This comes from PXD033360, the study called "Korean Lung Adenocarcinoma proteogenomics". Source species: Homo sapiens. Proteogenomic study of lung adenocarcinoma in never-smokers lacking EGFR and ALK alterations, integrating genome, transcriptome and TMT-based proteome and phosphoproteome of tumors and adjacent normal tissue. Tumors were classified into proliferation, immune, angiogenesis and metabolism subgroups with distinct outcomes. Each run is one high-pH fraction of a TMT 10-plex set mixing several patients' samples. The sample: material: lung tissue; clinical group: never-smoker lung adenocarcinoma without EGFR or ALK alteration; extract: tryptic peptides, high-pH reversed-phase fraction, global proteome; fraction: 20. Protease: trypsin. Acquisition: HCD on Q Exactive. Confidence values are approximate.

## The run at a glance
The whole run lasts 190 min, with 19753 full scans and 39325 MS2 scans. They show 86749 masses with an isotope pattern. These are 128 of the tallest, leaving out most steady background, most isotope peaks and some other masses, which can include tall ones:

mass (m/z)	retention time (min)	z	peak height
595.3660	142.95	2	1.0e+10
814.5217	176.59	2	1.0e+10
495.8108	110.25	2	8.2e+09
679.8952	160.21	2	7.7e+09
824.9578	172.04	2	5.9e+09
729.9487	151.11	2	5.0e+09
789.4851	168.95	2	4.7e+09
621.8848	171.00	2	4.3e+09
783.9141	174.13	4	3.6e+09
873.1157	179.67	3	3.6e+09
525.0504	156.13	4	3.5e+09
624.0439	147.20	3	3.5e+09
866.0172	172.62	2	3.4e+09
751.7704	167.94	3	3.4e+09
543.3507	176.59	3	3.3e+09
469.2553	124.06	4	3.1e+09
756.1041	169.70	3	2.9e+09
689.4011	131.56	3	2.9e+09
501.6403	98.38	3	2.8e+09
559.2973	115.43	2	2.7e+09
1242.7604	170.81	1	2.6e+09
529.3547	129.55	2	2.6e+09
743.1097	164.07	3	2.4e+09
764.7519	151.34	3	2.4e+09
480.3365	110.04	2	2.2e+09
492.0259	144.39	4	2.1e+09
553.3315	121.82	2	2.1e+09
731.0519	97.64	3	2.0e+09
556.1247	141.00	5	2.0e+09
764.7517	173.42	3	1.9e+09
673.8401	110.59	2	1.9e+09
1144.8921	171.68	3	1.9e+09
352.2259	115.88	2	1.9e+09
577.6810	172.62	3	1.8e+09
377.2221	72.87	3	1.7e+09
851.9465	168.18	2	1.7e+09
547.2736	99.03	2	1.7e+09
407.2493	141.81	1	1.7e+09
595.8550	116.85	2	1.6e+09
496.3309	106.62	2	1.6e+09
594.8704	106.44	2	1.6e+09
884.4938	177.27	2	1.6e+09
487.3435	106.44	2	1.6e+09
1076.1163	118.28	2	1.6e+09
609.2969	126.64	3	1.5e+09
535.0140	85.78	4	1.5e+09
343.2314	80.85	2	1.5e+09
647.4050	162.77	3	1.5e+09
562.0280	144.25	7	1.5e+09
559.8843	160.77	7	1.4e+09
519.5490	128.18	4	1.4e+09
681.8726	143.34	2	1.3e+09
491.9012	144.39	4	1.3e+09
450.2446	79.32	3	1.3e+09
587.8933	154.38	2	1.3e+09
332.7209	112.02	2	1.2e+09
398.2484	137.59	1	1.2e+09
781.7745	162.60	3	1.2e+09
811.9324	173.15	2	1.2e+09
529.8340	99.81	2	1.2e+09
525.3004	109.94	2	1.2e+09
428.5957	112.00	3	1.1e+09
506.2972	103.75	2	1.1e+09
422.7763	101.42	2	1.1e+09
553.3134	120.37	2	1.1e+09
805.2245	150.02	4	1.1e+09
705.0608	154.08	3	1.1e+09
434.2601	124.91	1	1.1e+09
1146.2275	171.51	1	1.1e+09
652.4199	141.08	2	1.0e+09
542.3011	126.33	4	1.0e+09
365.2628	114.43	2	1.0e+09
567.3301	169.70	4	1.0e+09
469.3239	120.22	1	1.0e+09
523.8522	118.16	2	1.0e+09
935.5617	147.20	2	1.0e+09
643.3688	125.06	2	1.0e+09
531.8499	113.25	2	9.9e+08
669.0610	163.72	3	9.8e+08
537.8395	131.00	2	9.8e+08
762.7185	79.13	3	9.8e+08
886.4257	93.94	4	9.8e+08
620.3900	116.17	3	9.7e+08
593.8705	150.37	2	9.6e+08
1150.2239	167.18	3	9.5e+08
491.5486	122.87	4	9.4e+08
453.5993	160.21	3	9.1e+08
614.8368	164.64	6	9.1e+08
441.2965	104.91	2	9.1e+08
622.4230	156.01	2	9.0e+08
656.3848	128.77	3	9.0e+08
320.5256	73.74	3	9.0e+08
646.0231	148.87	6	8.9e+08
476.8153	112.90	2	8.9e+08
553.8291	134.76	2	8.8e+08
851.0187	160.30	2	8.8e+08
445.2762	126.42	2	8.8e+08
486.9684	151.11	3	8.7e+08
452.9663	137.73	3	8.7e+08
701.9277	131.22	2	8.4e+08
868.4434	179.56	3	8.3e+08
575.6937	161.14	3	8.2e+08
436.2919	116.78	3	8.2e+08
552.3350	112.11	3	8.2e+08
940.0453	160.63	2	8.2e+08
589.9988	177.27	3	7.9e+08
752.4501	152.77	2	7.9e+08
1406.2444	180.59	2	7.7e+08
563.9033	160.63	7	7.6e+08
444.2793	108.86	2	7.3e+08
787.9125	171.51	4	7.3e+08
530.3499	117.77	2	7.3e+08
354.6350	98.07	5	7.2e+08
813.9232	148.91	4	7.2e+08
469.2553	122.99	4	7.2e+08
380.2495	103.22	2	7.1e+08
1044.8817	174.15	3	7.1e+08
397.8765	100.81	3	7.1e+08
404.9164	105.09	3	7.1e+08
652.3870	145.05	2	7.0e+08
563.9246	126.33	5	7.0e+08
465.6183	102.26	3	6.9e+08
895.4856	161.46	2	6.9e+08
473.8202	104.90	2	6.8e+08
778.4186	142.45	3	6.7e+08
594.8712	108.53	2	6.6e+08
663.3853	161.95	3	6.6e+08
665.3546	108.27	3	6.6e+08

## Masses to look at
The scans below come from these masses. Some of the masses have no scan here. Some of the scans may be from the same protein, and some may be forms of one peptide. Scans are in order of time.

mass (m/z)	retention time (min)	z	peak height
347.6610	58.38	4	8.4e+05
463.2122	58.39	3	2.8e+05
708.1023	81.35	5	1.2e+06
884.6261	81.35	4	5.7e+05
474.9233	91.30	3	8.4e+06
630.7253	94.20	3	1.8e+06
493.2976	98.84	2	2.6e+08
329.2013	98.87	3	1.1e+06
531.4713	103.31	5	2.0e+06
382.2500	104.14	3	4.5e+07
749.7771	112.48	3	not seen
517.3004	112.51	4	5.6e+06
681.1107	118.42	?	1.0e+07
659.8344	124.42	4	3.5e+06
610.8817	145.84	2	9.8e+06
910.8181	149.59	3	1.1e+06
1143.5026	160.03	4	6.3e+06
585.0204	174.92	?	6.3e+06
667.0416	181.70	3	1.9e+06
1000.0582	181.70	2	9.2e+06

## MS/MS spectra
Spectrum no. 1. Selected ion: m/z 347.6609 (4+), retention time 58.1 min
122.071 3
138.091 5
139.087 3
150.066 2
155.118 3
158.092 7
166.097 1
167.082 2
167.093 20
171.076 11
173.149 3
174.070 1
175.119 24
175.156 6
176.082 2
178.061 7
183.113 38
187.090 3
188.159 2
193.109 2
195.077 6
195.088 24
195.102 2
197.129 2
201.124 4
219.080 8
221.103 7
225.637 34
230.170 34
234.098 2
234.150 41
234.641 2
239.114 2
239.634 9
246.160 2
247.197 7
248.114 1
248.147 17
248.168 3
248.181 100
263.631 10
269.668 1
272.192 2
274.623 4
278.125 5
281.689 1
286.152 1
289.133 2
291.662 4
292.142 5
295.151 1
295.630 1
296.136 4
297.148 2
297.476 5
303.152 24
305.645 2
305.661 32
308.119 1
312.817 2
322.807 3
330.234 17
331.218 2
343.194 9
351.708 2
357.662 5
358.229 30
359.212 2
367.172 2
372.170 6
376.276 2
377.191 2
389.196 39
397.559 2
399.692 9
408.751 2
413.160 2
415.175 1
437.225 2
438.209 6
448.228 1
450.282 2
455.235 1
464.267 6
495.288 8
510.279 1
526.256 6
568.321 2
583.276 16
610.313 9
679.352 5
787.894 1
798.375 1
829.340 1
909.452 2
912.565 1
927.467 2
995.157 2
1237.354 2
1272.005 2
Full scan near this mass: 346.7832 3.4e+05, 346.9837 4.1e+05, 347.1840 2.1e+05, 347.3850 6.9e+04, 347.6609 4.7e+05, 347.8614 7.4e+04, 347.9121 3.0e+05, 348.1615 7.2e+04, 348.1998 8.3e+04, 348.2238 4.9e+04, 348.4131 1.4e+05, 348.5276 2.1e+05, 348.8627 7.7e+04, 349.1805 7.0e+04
Annotated peaks: y3-CH4SO 389.20, whole tag 230.17, b3 2+ 305.66, b1 358.23, y1 175.12, b2 2+ 248.15, a1 330.23, y5-CH4SO 583.28, y4-CH4SO 2+ 263.63, b3 610.31, b5 2+ 399.69, b2-NH3 2+ 239.63, b2 495.29, y1-NH3 158.09, y4-CH4SO 526.26, b3-NH3 2+ 297.15, y2-NH3 289.13, b5 798.38, y4 2+ 295.63, y7-CH4SO 829.34
Candidate: (+229.16)-QHDMGHM(+15.99)MR, probable, 90%

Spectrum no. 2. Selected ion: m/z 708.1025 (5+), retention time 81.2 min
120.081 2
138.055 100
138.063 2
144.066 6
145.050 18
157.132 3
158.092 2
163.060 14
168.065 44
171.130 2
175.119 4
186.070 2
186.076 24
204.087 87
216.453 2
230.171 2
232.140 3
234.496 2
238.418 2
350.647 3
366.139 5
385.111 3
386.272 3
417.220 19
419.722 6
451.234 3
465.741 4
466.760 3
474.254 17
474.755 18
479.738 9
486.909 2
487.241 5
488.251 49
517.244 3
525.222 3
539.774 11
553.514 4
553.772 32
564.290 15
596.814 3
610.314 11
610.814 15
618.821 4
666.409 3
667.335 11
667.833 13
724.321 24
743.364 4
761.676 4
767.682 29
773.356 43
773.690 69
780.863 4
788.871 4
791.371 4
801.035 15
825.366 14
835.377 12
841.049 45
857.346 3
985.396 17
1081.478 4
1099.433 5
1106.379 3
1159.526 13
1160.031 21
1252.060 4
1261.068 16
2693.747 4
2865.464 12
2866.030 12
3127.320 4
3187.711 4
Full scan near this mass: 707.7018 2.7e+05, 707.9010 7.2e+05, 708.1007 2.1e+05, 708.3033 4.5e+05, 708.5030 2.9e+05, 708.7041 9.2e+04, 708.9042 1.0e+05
Annotated peaks: oxonium HexNAc fragment 138.06, oxonium HexNAc 204.09, Y0 3+ M+1 773.69, b6 2+ 488.25, Y1 3+ 841.05, oxonium HexNAc-2H2O 168.07, Y0 3+ 773.36, b7 2+ 553.77, oxonium HexNAc-H2O 186.08, y6 724.32, Y0 2+ M+1 1160.03, y4 417.22, y8 985.40, Y1 2+ 1261.07, b8 2+ M+1 610.81, y5 564.29, y7 825.37, b9 2+ M+1 667.83, Y0 2+ 1159.53, b8 2+ 610.31, b9 2+ 667.34, b6-NH3 2+ 479.74, b5 2+ 419.72, oxonium HexNAc fragment 144.07, y9 1099.43, oxonium HexHexNAc 366.14, y1 175.12, b11-H2O 2+ 788.87, y2 232.14, b1 386.27, imm. F 120.08, whole tag 230.17, y1-NH3 158.09
Candidate: (+229.16)-RHEEGHMLN(+1216.42)C(+57.02)TC(+57.02)FGQGR selected as M+2, probable, 90%

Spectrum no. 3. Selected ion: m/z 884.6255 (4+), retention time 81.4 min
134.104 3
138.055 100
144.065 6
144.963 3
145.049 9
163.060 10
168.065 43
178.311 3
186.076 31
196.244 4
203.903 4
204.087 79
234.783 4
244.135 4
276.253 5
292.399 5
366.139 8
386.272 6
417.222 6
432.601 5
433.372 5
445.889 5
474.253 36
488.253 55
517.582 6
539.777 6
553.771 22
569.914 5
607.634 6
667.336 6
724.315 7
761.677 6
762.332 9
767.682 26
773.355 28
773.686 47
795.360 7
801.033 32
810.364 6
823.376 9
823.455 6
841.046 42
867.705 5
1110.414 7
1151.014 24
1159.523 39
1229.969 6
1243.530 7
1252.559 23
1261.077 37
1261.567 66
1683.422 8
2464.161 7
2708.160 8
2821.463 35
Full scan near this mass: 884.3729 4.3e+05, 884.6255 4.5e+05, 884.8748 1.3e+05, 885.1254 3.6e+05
Annotated peaks: oxonium HexNAc fragment 138.06, oxonium HexNAc 204.09, b6 2+ 488.25, Y0 3+ M+1 773.69, oxonium HexNAc-2H2O 168.07, Y1 3+ 841.05, Y0 2+ 1159.52, Y1 2+ 1261.08, oxonium HexNAc-H2O 186.08, Y0 3+ 773.36, b7 2+ 553.77, oxonium HexHexNAc 366.14, y6 724.32, y4 417.22, b1 386.27, b9 2+ 667.34, oxonium HexNAc fragment 144.07
Candidate: (+229.16)-RHEEGHMLN(+1216.42)C(+57.02)TC(+57.02)FGQGR selected as M+1, probable, 90%

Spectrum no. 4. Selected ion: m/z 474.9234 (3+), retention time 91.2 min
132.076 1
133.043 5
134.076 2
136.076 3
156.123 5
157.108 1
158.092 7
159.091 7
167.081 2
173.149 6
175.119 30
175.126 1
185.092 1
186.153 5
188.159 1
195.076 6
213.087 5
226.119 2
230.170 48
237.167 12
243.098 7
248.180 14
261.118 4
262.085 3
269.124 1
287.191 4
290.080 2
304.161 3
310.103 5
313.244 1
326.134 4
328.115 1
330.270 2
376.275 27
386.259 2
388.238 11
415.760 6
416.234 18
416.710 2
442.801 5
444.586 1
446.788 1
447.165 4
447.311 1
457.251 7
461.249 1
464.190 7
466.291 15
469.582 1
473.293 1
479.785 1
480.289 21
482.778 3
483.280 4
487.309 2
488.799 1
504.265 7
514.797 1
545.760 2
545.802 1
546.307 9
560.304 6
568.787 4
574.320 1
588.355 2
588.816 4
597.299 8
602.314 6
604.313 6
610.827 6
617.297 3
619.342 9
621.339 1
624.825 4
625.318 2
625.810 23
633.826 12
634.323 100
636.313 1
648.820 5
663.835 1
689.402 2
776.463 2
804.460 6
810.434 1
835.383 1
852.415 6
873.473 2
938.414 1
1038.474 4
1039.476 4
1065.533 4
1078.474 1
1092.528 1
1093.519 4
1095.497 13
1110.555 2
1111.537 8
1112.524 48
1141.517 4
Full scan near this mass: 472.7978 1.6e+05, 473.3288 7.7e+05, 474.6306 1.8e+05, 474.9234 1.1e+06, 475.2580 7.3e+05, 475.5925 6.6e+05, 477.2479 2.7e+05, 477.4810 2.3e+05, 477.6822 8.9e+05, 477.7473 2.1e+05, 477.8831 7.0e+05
Annotated peaks: whole tag 230.17, y1 175.12, b4 2+ 480.29, b2 416.23, a2 388.24, y1-NH3 158.09, imm. W 159.09, y5 2+ 504.27, y3 464.19, b3 602.31, b5 2+ 560.30, imm. C(cam) 133.04, b1 287.19, y3-NH3 447.17, b6 2+ 624.83, y6 2+ 568.79, y2 304.16, y1-H2O 157.11, a3 574.32
Candidate: (+229.16)-GEWK(+229.16)C(+57.02)ER, confident, 99%

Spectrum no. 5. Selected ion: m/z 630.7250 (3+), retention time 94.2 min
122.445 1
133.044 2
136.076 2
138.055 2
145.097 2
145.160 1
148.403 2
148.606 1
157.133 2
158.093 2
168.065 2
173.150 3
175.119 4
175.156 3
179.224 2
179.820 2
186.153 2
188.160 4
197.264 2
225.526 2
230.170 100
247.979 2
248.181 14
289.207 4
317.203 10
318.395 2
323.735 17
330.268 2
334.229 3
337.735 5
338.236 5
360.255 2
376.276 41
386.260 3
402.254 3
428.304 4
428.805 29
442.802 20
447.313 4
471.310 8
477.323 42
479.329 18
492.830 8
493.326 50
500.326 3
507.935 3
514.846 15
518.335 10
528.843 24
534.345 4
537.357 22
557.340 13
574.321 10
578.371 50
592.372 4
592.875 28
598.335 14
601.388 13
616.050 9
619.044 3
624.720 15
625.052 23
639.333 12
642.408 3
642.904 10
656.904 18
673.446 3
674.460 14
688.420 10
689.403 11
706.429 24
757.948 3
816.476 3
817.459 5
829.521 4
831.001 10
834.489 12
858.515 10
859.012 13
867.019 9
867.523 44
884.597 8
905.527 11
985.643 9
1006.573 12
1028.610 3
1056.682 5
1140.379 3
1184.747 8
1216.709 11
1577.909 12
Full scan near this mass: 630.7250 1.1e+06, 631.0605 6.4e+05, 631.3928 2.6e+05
Annotated peaks: whole tag 230.17, b5 2+ 493.33, y3 578.37, y2 477.32, y1 376.28, b7 2+ 592.88, b6 2+ 528.84, y4 706.43, parent-NH3 3+ 625.05, b4 2+ 442.80, b8 2+ 656.90, parent-H2O 3+ 624.72, b2 674.46, y7 1006.57, y5 834.49, y6 905.53, y9 1216.71, y4-NH3 689.40, y4-H2O 688.42, b1 317.20, b5 985.64, b4 884.60, b7 1184.75, b6 1056.68, y5-NH3 817.46, b2 2+ 337.74, a1 289.21, b10 2+ 757.95, y5-H2O 816.48, b3 2+ 386.26
Candidate: (+229.16)-SK(+229.16)PLTAQQTTK(+229.16), confident, 99%

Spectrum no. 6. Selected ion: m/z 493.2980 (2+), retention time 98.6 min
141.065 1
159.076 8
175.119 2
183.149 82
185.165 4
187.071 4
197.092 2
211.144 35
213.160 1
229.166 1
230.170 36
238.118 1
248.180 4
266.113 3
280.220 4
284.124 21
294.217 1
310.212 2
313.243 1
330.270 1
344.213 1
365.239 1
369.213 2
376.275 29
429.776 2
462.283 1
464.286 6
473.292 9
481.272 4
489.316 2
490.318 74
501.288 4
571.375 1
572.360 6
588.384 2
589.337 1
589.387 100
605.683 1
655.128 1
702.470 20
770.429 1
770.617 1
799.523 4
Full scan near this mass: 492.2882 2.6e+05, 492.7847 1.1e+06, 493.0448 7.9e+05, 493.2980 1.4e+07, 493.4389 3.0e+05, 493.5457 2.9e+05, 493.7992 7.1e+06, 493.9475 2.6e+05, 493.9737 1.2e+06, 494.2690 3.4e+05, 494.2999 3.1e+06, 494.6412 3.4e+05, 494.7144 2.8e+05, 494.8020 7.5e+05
Annotated peaks: y3 589.39, int PI-CO 183.15, y2 490.32, whole tag 230.17, int PI 211.14, y1 376.28, b3 284.12, y4 702.47, y2-NH3 473.29, a2 159.08, y3-NH3 572.36, b2 187.07, int IV-CO 185.17, y5 799.52, b3-H2O 266.11, int PIV 310.21, y3-H2O 571.38, int IV 213.16
Candidate: DAPIVNK(+229.16), confident, 99%

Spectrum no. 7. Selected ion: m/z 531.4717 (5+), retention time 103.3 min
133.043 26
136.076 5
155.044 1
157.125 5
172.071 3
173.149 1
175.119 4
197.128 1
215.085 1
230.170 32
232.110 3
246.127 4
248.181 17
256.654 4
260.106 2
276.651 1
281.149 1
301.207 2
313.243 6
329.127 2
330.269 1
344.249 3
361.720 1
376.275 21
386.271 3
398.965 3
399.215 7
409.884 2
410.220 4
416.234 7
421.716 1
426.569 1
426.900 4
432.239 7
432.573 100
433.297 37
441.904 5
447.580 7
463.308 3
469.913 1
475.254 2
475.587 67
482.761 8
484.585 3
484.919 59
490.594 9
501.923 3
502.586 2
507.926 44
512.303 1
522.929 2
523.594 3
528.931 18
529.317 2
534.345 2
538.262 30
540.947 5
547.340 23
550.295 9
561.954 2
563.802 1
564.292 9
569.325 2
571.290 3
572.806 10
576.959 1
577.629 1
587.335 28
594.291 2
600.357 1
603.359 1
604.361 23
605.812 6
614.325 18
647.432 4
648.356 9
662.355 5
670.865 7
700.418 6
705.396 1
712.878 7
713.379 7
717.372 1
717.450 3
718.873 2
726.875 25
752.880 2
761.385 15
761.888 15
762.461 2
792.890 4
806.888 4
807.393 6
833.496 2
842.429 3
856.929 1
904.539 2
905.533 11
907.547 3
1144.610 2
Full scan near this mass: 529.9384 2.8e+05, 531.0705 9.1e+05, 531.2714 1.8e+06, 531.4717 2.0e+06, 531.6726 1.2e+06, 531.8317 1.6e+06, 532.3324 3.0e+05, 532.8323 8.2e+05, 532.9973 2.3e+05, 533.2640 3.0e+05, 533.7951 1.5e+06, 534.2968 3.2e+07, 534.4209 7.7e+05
Annotated peaks: y2 433.30, whole tag 230.17, y4-NH3 587.34, imm. C(cam) 133.04, y3 547.34, y4 604.36, y1 376.28, b8 2+ 564.29, b7 2+ 482.76, y5-NH3 700.42, imm. Y 136.08, b1 386.27, y5 717.45, b3-NH3 603.36
Candidate: (+229.16)-RPHETGGYM(+15.99)LEC(+57.02)VC(+57.02)LGNGK(+229.16) selected as M+1, probable, 85%

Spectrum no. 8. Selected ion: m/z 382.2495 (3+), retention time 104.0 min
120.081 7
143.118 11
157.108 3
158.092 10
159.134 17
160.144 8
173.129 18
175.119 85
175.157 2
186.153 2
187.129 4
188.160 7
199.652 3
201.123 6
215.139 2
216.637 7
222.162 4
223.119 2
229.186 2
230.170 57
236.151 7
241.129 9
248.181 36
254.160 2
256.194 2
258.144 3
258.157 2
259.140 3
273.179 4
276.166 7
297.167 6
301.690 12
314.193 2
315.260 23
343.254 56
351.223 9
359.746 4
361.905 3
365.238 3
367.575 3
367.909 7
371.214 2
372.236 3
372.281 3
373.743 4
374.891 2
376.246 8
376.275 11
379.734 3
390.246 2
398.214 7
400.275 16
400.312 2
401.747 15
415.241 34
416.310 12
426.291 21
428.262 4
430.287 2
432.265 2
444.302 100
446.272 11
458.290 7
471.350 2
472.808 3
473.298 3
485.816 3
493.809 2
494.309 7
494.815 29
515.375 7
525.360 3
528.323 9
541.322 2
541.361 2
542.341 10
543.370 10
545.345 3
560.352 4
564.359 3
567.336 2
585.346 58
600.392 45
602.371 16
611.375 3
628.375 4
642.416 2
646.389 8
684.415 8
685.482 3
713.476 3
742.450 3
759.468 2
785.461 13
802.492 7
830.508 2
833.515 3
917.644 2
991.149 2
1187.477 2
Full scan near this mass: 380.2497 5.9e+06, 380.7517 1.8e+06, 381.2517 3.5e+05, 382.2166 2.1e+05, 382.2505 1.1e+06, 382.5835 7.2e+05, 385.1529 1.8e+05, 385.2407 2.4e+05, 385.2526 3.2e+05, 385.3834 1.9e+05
Annotated peaks: b2 444.30, y1 175.12, y5-NH3 585.35, whole tag 230.17, b1 343.25, b4 600.39, y3-NH3 415.24, a1 315.26, b2-H2O 426.29, int TV-CO 173.13, y5 602.37, y7 2+ 401.75, y7-NH3 785.46, y5 2+ 301.69, a2 416.31, y1-NH3 158.09, b3 543.37, y4-NH3 528.32, y6 2+ 351.22, y6-NH3 684.42, parent-H2O 3+ 376.25, y3 2+ 216.64, a3 515.38, y7 802.49, int TV 201.12, int GLTR 428.26, y4 2+ 273.18, int TVG 258.14, b5 713.48, b7 2+ 485.82, b3-H2O 525.36, y1-H2O 157.11, a5 685.48, y3 432.27, int TR 258.16, y2-NH3 314.19, int LT 215.14
Candidate: (+229.16)-LTVGLTRR, confident, 99%

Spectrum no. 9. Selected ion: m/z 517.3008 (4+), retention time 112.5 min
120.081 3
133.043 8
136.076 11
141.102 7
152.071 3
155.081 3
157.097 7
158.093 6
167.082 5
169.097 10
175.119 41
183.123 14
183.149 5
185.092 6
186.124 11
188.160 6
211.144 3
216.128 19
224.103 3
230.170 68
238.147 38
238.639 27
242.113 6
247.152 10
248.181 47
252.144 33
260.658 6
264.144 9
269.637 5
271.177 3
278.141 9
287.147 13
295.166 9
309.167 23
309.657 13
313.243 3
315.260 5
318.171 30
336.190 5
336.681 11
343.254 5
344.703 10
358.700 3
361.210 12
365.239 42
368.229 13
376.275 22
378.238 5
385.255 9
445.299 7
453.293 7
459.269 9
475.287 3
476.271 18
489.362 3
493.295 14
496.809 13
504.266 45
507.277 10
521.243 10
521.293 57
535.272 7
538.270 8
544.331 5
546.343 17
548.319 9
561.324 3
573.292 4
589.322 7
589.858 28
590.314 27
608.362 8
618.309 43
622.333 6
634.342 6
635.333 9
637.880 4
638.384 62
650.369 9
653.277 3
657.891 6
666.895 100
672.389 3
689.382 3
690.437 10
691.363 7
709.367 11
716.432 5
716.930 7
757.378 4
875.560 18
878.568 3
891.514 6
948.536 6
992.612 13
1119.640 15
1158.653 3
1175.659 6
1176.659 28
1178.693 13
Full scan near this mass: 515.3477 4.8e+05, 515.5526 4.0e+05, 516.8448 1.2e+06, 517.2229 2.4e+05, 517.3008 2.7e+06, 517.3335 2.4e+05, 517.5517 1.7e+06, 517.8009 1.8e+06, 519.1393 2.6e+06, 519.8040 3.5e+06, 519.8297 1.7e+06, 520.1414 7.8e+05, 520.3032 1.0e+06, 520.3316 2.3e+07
Annotated peaks: y10 2+ 666.90, whole tag 230.17, y9 2+ 638.38, b2 521.29, b2-NH3 504.27, b3-NH3 618.31, y1 175.12, y8 2+ 589.86, y7 2+ 546.34, a2 493.30, y6 2+ 496.81, y3-NH3 368.23, y6 992.61, imm. Y 136.08, b3 635.33, y4 548.32, y3 385.26, int SK(+229.16)Y 608.36, y11 2+ M+1 716.93, y5 2+ 453.29, int GPS 242.11, y10-H2O 2+ 657.89, int PSVSK(+229.16)Y 891.51, y1-NH3 158.09, y11 2+ 716.43, int GPS-H2O 224.10, y2-NH3 271.18
Candidate: (+229.16)-QYNVGPSVSK(+229.16)YPLR, confident, 99%

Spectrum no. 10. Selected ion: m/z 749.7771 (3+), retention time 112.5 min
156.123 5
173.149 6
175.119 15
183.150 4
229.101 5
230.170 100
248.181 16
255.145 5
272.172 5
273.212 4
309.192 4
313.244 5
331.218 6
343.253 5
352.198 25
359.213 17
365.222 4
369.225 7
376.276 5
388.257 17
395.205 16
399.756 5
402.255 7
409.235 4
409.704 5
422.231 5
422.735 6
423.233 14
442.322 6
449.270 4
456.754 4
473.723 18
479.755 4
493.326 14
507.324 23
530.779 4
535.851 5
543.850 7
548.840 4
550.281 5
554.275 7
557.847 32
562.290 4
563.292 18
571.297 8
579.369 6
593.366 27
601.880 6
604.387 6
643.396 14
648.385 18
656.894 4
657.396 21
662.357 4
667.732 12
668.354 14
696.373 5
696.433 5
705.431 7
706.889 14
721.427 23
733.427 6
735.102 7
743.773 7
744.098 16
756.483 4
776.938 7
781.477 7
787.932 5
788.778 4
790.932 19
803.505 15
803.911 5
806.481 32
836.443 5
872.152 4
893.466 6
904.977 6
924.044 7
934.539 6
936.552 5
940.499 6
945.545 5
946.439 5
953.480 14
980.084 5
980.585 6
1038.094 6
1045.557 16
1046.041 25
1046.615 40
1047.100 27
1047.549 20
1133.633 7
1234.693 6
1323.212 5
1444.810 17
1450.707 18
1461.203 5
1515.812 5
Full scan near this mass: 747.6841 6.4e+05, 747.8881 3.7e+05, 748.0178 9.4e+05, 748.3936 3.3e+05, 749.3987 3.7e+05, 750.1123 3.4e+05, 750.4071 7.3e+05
Annotated peaks: whole tag 230.17, y5 806.48, b6 2+ 557.85, b7 2+ 593.37, b5 2+ 507.32, b9 2+ 721.43, b8 2+ 657.40, b8-H2O 2+ 648.39, y11 1444.81, b1 359.21, parent-NH3 3+ 744.10, b3 803.51, y8 1133.63, b3 2+ 402.26, parent-H2O 3+ 743.77, y4 705.43, a1 331.22, y3 604.39, y9 1234.69, y6 934.54, y13-NH3 2+ 936.55, b6-H2O 2+ 548.84
Candidate: (+229.16)-ESK(+229.16)PLTAQQTTK(+229.16)LD, confident, 99%

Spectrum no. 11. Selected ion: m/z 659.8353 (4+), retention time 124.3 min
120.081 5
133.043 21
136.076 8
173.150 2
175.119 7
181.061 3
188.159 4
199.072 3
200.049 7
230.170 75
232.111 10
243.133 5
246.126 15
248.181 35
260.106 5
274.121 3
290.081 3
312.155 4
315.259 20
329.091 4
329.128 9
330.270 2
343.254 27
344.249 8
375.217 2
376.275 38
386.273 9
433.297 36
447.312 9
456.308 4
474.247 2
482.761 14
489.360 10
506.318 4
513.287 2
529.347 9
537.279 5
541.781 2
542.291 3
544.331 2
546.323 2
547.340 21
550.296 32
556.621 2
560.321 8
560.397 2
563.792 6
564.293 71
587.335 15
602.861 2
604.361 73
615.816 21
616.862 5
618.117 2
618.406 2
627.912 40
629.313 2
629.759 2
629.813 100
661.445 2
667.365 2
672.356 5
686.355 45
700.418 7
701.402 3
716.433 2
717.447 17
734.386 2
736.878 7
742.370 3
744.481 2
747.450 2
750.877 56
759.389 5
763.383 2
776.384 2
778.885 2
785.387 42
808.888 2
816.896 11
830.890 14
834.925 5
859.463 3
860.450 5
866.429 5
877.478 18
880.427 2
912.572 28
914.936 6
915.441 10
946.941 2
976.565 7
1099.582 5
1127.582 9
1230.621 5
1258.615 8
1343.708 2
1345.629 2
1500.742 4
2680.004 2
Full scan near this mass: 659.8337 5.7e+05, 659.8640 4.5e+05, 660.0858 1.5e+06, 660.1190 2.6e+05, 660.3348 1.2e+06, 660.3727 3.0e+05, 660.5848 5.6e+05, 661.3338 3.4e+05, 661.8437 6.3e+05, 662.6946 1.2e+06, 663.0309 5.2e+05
Annotated peaks: b9 2+ 629.81, whole tag 230.17, y4 604.36, b8 2+ 564.29, b11 2+ 750.88, b10 2+ 686.36, y1 376.28, y2 433.30, y3 547.34, imm. C(cam) 133.04, y6 877.48, y5 717.45, y4-NH3 587.34, int C(+57.02)L-CO 246.13, b12 2+ 830.89, b7 2+ 482.76, int C(+57.02)V-CO 232.11, b8 1127.58, b1 386.27, imm. Y 136.08, b9 1258.62, y5-NH3 700.42, a8 1099.58, y6-NH3 860.45, a9 1230.62, int C(+57.02)V 260.11, int LE 243.13, b11 1500.74, int C(+57.02)L 274.12, b11-NH3 2+ 742.37, int EC(+57.02) 290.08, b13 2+ 880.43, b4 2+ 375.22, b7-NH3 2+ 474.25
Candidate: (+229.16)-RPHETGGYMLEC(+57.02)VC(+57.02)LGNGK(+229.16), confident, 99%

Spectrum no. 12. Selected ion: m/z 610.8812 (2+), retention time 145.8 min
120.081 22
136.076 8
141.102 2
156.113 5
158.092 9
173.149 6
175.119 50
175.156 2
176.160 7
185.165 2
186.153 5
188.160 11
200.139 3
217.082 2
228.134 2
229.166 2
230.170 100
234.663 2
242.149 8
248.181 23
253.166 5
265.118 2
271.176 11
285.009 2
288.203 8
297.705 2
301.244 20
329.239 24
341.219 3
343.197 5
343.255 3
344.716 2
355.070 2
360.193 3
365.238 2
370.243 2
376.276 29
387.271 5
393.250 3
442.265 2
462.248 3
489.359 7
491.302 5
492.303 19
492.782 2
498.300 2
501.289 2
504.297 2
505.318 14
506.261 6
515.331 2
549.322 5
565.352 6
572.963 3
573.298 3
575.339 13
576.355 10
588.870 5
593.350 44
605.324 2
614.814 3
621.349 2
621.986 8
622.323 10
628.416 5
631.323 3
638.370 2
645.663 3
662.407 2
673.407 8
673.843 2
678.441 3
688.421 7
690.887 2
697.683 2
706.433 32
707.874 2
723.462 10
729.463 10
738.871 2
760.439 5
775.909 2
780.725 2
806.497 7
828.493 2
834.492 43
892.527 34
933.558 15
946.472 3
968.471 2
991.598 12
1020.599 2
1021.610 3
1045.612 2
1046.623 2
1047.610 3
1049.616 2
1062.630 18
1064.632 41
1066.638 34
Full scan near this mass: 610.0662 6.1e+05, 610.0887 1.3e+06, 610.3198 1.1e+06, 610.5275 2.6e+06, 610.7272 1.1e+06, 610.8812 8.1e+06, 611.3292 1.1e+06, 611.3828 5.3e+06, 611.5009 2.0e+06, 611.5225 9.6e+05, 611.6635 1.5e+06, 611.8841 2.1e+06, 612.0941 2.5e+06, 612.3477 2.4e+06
Annotated peaks: whole tag 230.17, y1 175.12, b3 593.35, b5 834.49, y7 892.53, b4 706.43, b1 329.24, a1 301.24, b2 492.30, b6 933.56, b3-H2O 575.34, y2-NH3 271.18, y6 729.46, y1-NH3 158.09, y2 288.20, imm. Y 136.08, int IQ 242.15, b4-H2O 688.42, a5 806.50, a3 565.35, int YTIQ 506.26, y5 628.42, int TIQ 343.20, y3 387.27, int QV-CO 200.14, a4 678.44, int IQV 341.22, y4 515.33, int QV 228.13, int YT 265.12, y3-NH3 370.24, int TIQV 442.27, y4-NH3 498.30, y6 2+ 365.24
Candidate: (+229.16)-VYTIQVLR, confident, 99%

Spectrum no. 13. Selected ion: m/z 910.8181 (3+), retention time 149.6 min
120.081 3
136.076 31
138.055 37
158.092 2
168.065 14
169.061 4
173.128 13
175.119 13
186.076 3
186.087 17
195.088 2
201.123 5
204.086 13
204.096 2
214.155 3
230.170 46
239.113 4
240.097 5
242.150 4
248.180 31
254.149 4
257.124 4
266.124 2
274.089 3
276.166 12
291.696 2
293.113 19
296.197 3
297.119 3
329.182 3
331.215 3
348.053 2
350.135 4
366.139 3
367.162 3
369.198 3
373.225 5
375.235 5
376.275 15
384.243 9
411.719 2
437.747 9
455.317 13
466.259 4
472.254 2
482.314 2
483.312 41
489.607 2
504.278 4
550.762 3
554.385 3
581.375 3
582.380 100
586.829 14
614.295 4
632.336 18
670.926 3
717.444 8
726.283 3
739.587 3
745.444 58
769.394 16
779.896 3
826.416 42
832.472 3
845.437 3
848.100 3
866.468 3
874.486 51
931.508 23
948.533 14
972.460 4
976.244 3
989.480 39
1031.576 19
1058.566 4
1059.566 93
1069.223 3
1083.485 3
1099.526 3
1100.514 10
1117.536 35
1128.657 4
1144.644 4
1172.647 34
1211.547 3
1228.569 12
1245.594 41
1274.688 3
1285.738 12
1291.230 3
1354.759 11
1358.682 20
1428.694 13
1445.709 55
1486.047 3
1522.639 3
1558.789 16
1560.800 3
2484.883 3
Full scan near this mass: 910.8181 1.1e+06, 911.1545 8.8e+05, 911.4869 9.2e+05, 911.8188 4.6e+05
Annotated peaks: b4 582.38, b8 1059.57, b5 745.44, y12 1445.71, b6 874.49, whole tag 230.17, y7 826.42, b3 483.31, y10 1245.59, y8 989.48, y9 1117.54, b9 1172.65, imm. Y 136.08, b7 931.51, y11 1358.68, int YE 293.11, a8 1031.58, y5 632.34, int GQ 186.09, y6 769.39, y13 1558.79, y1 175.12, a3 455.32, y12-NH3 1428.69, int IS-CO 173.13, y10-NH3 1228.57, b10 1285.74, y2 276.17, b11-H2O 1354.76, y9-NH3 1100.51, b2 384.24, a5 717.44, y3 375.24, int IS 201.12, y8-NH3 972.46, int YEG 350.14, int QL 242.15, y10-H2O 2+ 614.30, int QQ 257.12, y4 504.28, y9-H2O 1099.53, a4 554.39, y9-NH3 2+ 550.76, y13 2+ 779.90, int QL-CO 214.16, int SIQ 329.18, int HQ 266.12, int GH 195.09, y1-NH3 158.09
Candidate: (+229.16)-PGVVYEGQLISIQQYGHQEVTR, confident, 99%

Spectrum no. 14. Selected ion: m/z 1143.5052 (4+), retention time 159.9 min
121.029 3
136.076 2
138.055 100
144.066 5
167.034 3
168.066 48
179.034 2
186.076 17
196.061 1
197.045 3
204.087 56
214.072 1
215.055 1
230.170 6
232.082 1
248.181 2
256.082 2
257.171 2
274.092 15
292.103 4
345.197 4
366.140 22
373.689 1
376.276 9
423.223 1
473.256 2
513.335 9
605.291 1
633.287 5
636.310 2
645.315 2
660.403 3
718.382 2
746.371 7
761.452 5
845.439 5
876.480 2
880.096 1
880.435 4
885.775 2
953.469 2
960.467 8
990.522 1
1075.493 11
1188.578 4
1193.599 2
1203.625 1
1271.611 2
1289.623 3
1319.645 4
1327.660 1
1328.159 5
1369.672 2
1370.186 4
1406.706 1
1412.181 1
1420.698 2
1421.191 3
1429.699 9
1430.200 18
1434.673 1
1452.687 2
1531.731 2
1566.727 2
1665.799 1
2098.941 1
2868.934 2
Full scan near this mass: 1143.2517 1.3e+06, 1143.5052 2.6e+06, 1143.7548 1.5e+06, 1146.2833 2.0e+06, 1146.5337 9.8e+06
Annotated peaks: oxonium HexNAc fragment 138.06, oxonium HexNAc 204.09, oxonium HexNAc-2H2O 168.07, oxonium HexHexNAc 366.14, Y1 2+ M+1 1430.20, oxonium HexNAc-H2O 186.08, oxonium NeuAc-H2O 274.09, b7 1075.49, y1 376.28, Y1 2+ 1429.70, y2 513.34, b6 960.47, b4 746.37, whole tag 230.17, oxonium HexNAc fragment 144.07, y4 761.45, b5 845.44, b3 633.29, Y0 2+ 1328.16, b8 1188.58, oxonium NeuAc 292.10, b1 345.20, b9 1289.62, y3 660.40, y5 876.48, b9-H2O 1271.61, b10 1452.69, b2 473.26, Y0 3+ 885.78, y2 2+ 257.17, Y1 3+ 953.47, imm. Y 136.08, b11 1566.73, a3 605.29, y6 990.52, b12 1665.80, b10-H2O 1434.67, y8 1203.63
Candidate: (+229.16)-DQC(+57.02)IVDDITYNVN(+1913.68)DTFHK(+229.16) selected as M+2, probable, 90%

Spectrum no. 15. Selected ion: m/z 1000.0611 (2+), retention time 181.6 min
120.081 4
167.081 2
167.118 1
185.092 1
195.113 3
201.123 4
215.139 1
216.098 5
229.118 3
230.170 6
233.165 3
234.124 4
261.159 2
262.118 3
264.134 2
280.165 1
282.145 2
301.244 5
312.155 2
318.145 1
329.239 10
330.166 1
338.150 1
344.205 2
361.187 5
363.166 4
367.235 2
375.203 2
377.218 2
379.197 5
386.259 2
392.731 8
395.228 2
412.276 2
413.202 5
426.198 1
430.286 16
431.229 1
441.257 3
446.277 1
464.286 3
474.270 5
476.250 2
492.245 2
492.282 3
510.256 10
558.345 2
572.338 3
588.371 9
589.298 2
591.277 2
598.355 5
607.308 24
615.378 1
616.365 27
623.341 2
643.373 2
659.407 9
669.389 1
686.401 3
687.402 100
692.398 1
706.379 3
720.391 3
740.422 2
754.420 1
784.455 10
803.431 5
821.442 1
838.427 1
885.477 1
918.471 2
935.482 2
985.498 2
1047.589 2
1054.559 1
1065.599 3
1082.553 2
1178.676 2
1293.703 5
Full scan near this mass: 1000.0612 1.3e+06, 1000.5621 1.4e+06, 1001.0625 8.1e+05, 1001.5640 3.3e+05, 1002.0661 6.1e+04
Annotated peaks: b4 687.40, b3 616.37, int PPPSID 607.31, b2 430.29, int PPSID 510.26, b1 329.24, b5 784.46, a3 588.37, a4 659.41, whole tag 230.17, int TN 216.10, a1 301.24, b10 1293.70, b3-H2O 598.36, int PSID 413.20, int PPPS 379.20, y7-H2O 803.43, y4-H2O 474.27, imm. F 120.08, int TNF 363.17, int SI 201.12, int NF-CO 234.12, int NF 262.12, int FL-CO 233.17, b8 1065.60, int ID 229.12, y4 492.28, int PP 195.11, b2-H2O 412.28, int PPS 282.15, int PS-H2O 167.08, int DLT-H2O 312.16, int FL 261.16, b9 1178.68, b8-H2O 1047.59, int PPSI 395.23, int PPS-H2O 264.13, int NFL 375.20, int PPSIDL 623.34, int LTNF 476.25, y7 821.44, b4-H2O 669.39, int DLT 330.17, int PP-CO 167.12, int PS 185.09, int LT 215.14
Candidate: (+229.16)-VTWAPPPSIDLTNFLV, confident, 99%

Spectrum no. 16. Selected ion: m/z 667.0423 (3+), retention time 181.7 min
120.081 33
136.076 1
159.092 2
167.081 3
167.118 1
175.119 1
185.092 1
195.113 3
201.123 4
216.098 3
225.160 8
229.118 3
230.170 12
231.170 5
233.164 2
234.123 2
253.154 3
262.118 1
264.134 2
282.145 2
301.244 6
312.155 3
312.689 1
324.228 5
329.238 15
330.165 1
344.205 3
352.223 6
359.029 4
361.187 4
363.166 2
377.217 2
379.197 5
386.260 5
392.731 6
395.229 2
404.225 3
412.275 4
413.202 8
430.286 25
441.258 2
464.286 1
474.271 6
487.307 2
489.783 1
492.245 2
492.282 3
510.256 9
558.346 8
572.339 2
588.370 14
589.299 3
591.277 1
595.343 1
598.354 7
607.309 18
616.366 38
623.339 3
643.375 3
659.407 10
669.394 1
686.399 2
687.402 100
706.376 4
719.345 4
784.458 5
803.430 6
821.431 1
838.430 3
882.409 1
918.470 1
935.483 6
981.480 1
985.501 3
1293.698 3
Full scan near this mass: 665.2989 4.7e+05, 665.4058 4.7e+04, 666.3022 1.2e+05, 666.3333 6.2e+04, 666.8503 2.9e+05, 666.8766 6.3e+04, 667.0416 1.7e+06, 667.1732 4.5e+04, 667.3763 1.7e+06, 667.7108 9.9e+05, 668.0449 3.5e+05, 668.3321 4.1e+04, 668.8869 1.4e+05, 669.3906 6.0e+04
Same neutral mass as scan 15, at another charge and at about the same time. Recurring here: that scan's b1, b2, b3, b4, b5, b10 and y4.
Annotated peaks: b4 687.40, b3 616.37, imm. F 120.08, b2 430.29, int PPPSID 607.31, b1 329.24, a3 588.37, whole tag 230.17, a4 659.41, int PPSID 510.26, int PSID 413.20, b3-H2O 598.35, y7-H2O 803.43, a1 301.24, y4-H2O 474.27, y2 231.17, b5 784.46, int PPPS 379.20, b2-H2O 412.28, int SI 201.12, b10 1293.70, int PP 195.11, int ID 229.12, y4 492.28, int TN 216.10, int DLT-H2O 312.16, int PPSIDL 623.34, int PS-H2O 167.08, int PPS 282.15, int NF-CO 234.12, int PPS-H2O 264.13, int TNF 363.17, int PPSI 395.23, imm. W 159.09, int PS 185.09, int DLT 330.17, int PP-CO 167.12, b4-H2O 669.39, int NF 262.12
Candidate: (+229.16)-VTWAPPPSIDLTNFLV, confident, 99%

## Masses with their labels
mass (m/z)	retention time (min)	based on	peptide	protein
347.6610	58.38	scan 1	(+229.16)-QHDMGHM(+15.99)MR	FN1
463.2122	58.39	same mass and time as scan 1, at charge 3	(+229.16)-QHDMGHM(+15.99)MR	FN1
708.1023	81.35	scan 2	(+229.16)-RHEEGHMLN(+1216.42)C(+57.02)TC(+57.02)FGQGR selected as M+2	FN1
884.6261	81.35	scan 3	(+229.16)-RHEEGHMLN(+1216.42)C(+57.02)TC(+57.02)FGQGR selected as M+1	FN1
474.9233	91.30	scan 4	(+229.16)-GEWK(+229.16)C(+57.02)ER	FN1
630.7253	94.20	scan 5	(+229.16)-SK(+229.16)PLTAQQTTK(+229.16)	FN1
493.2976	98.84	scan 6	DAPIVNK(+229.16)	FN1
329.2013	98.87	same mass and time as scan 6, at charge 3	DAPIVNK(+229.16)	FN1
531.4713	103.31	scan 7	(+229.16)-RPHETGGYM(+15.99)LEC(+57.02)VC(+57.02)LGNGK(+229.16) selected as M+1	FN1
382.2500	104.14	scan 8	(+229.16)-LTVGLTRR	FN1
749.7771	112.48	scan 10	(+229.16)-ESK(+229.16)PLTAQQTTK(+229.16)LD	FN1
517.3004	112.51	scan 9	(+229.16)-QYNVGPSVSK(+229.16)YPLR	FN1
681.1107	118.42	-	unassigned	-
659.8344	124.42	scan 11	(+229.16)-RPHETGGYMLEC(+57.02)VC(+57.02)LGNGK(+229.16)	FN1
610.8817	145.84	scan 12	(+229.16)-VYTIQVLR	FN1
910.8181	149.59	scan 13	(+229.16)-PGVVYEGQLISIQQYGHQEVTR	FN1
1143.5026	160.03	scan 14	(+229.16)-DQC(+57.02)IVDDITYNVN(+1913.68)DTFHK(+229.16) selected as M+2	FN1
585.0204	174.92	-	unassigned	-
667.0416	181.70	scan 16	(+229.16)-VTWAPPPSIDLTNFLV	FN1
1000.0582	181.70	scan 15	(+229.16)-VTWAPPPSIDLTNFLV	FN1

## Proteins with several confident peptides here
- Scans 1, 2, 3, 4, 5, 6, 7, 8, 9, 10, 11, 12, 13, 14, 15 and 16: 13 peptides of Fibronectin (FN1, P02751). These scans cover residues 156-174, 266-272, 487-495, 516-550, 673-694, 985-998, 1029-1036, 1041-1054, 1150-1157, 1163-1169 and 1376-1391 of its 2477 residues.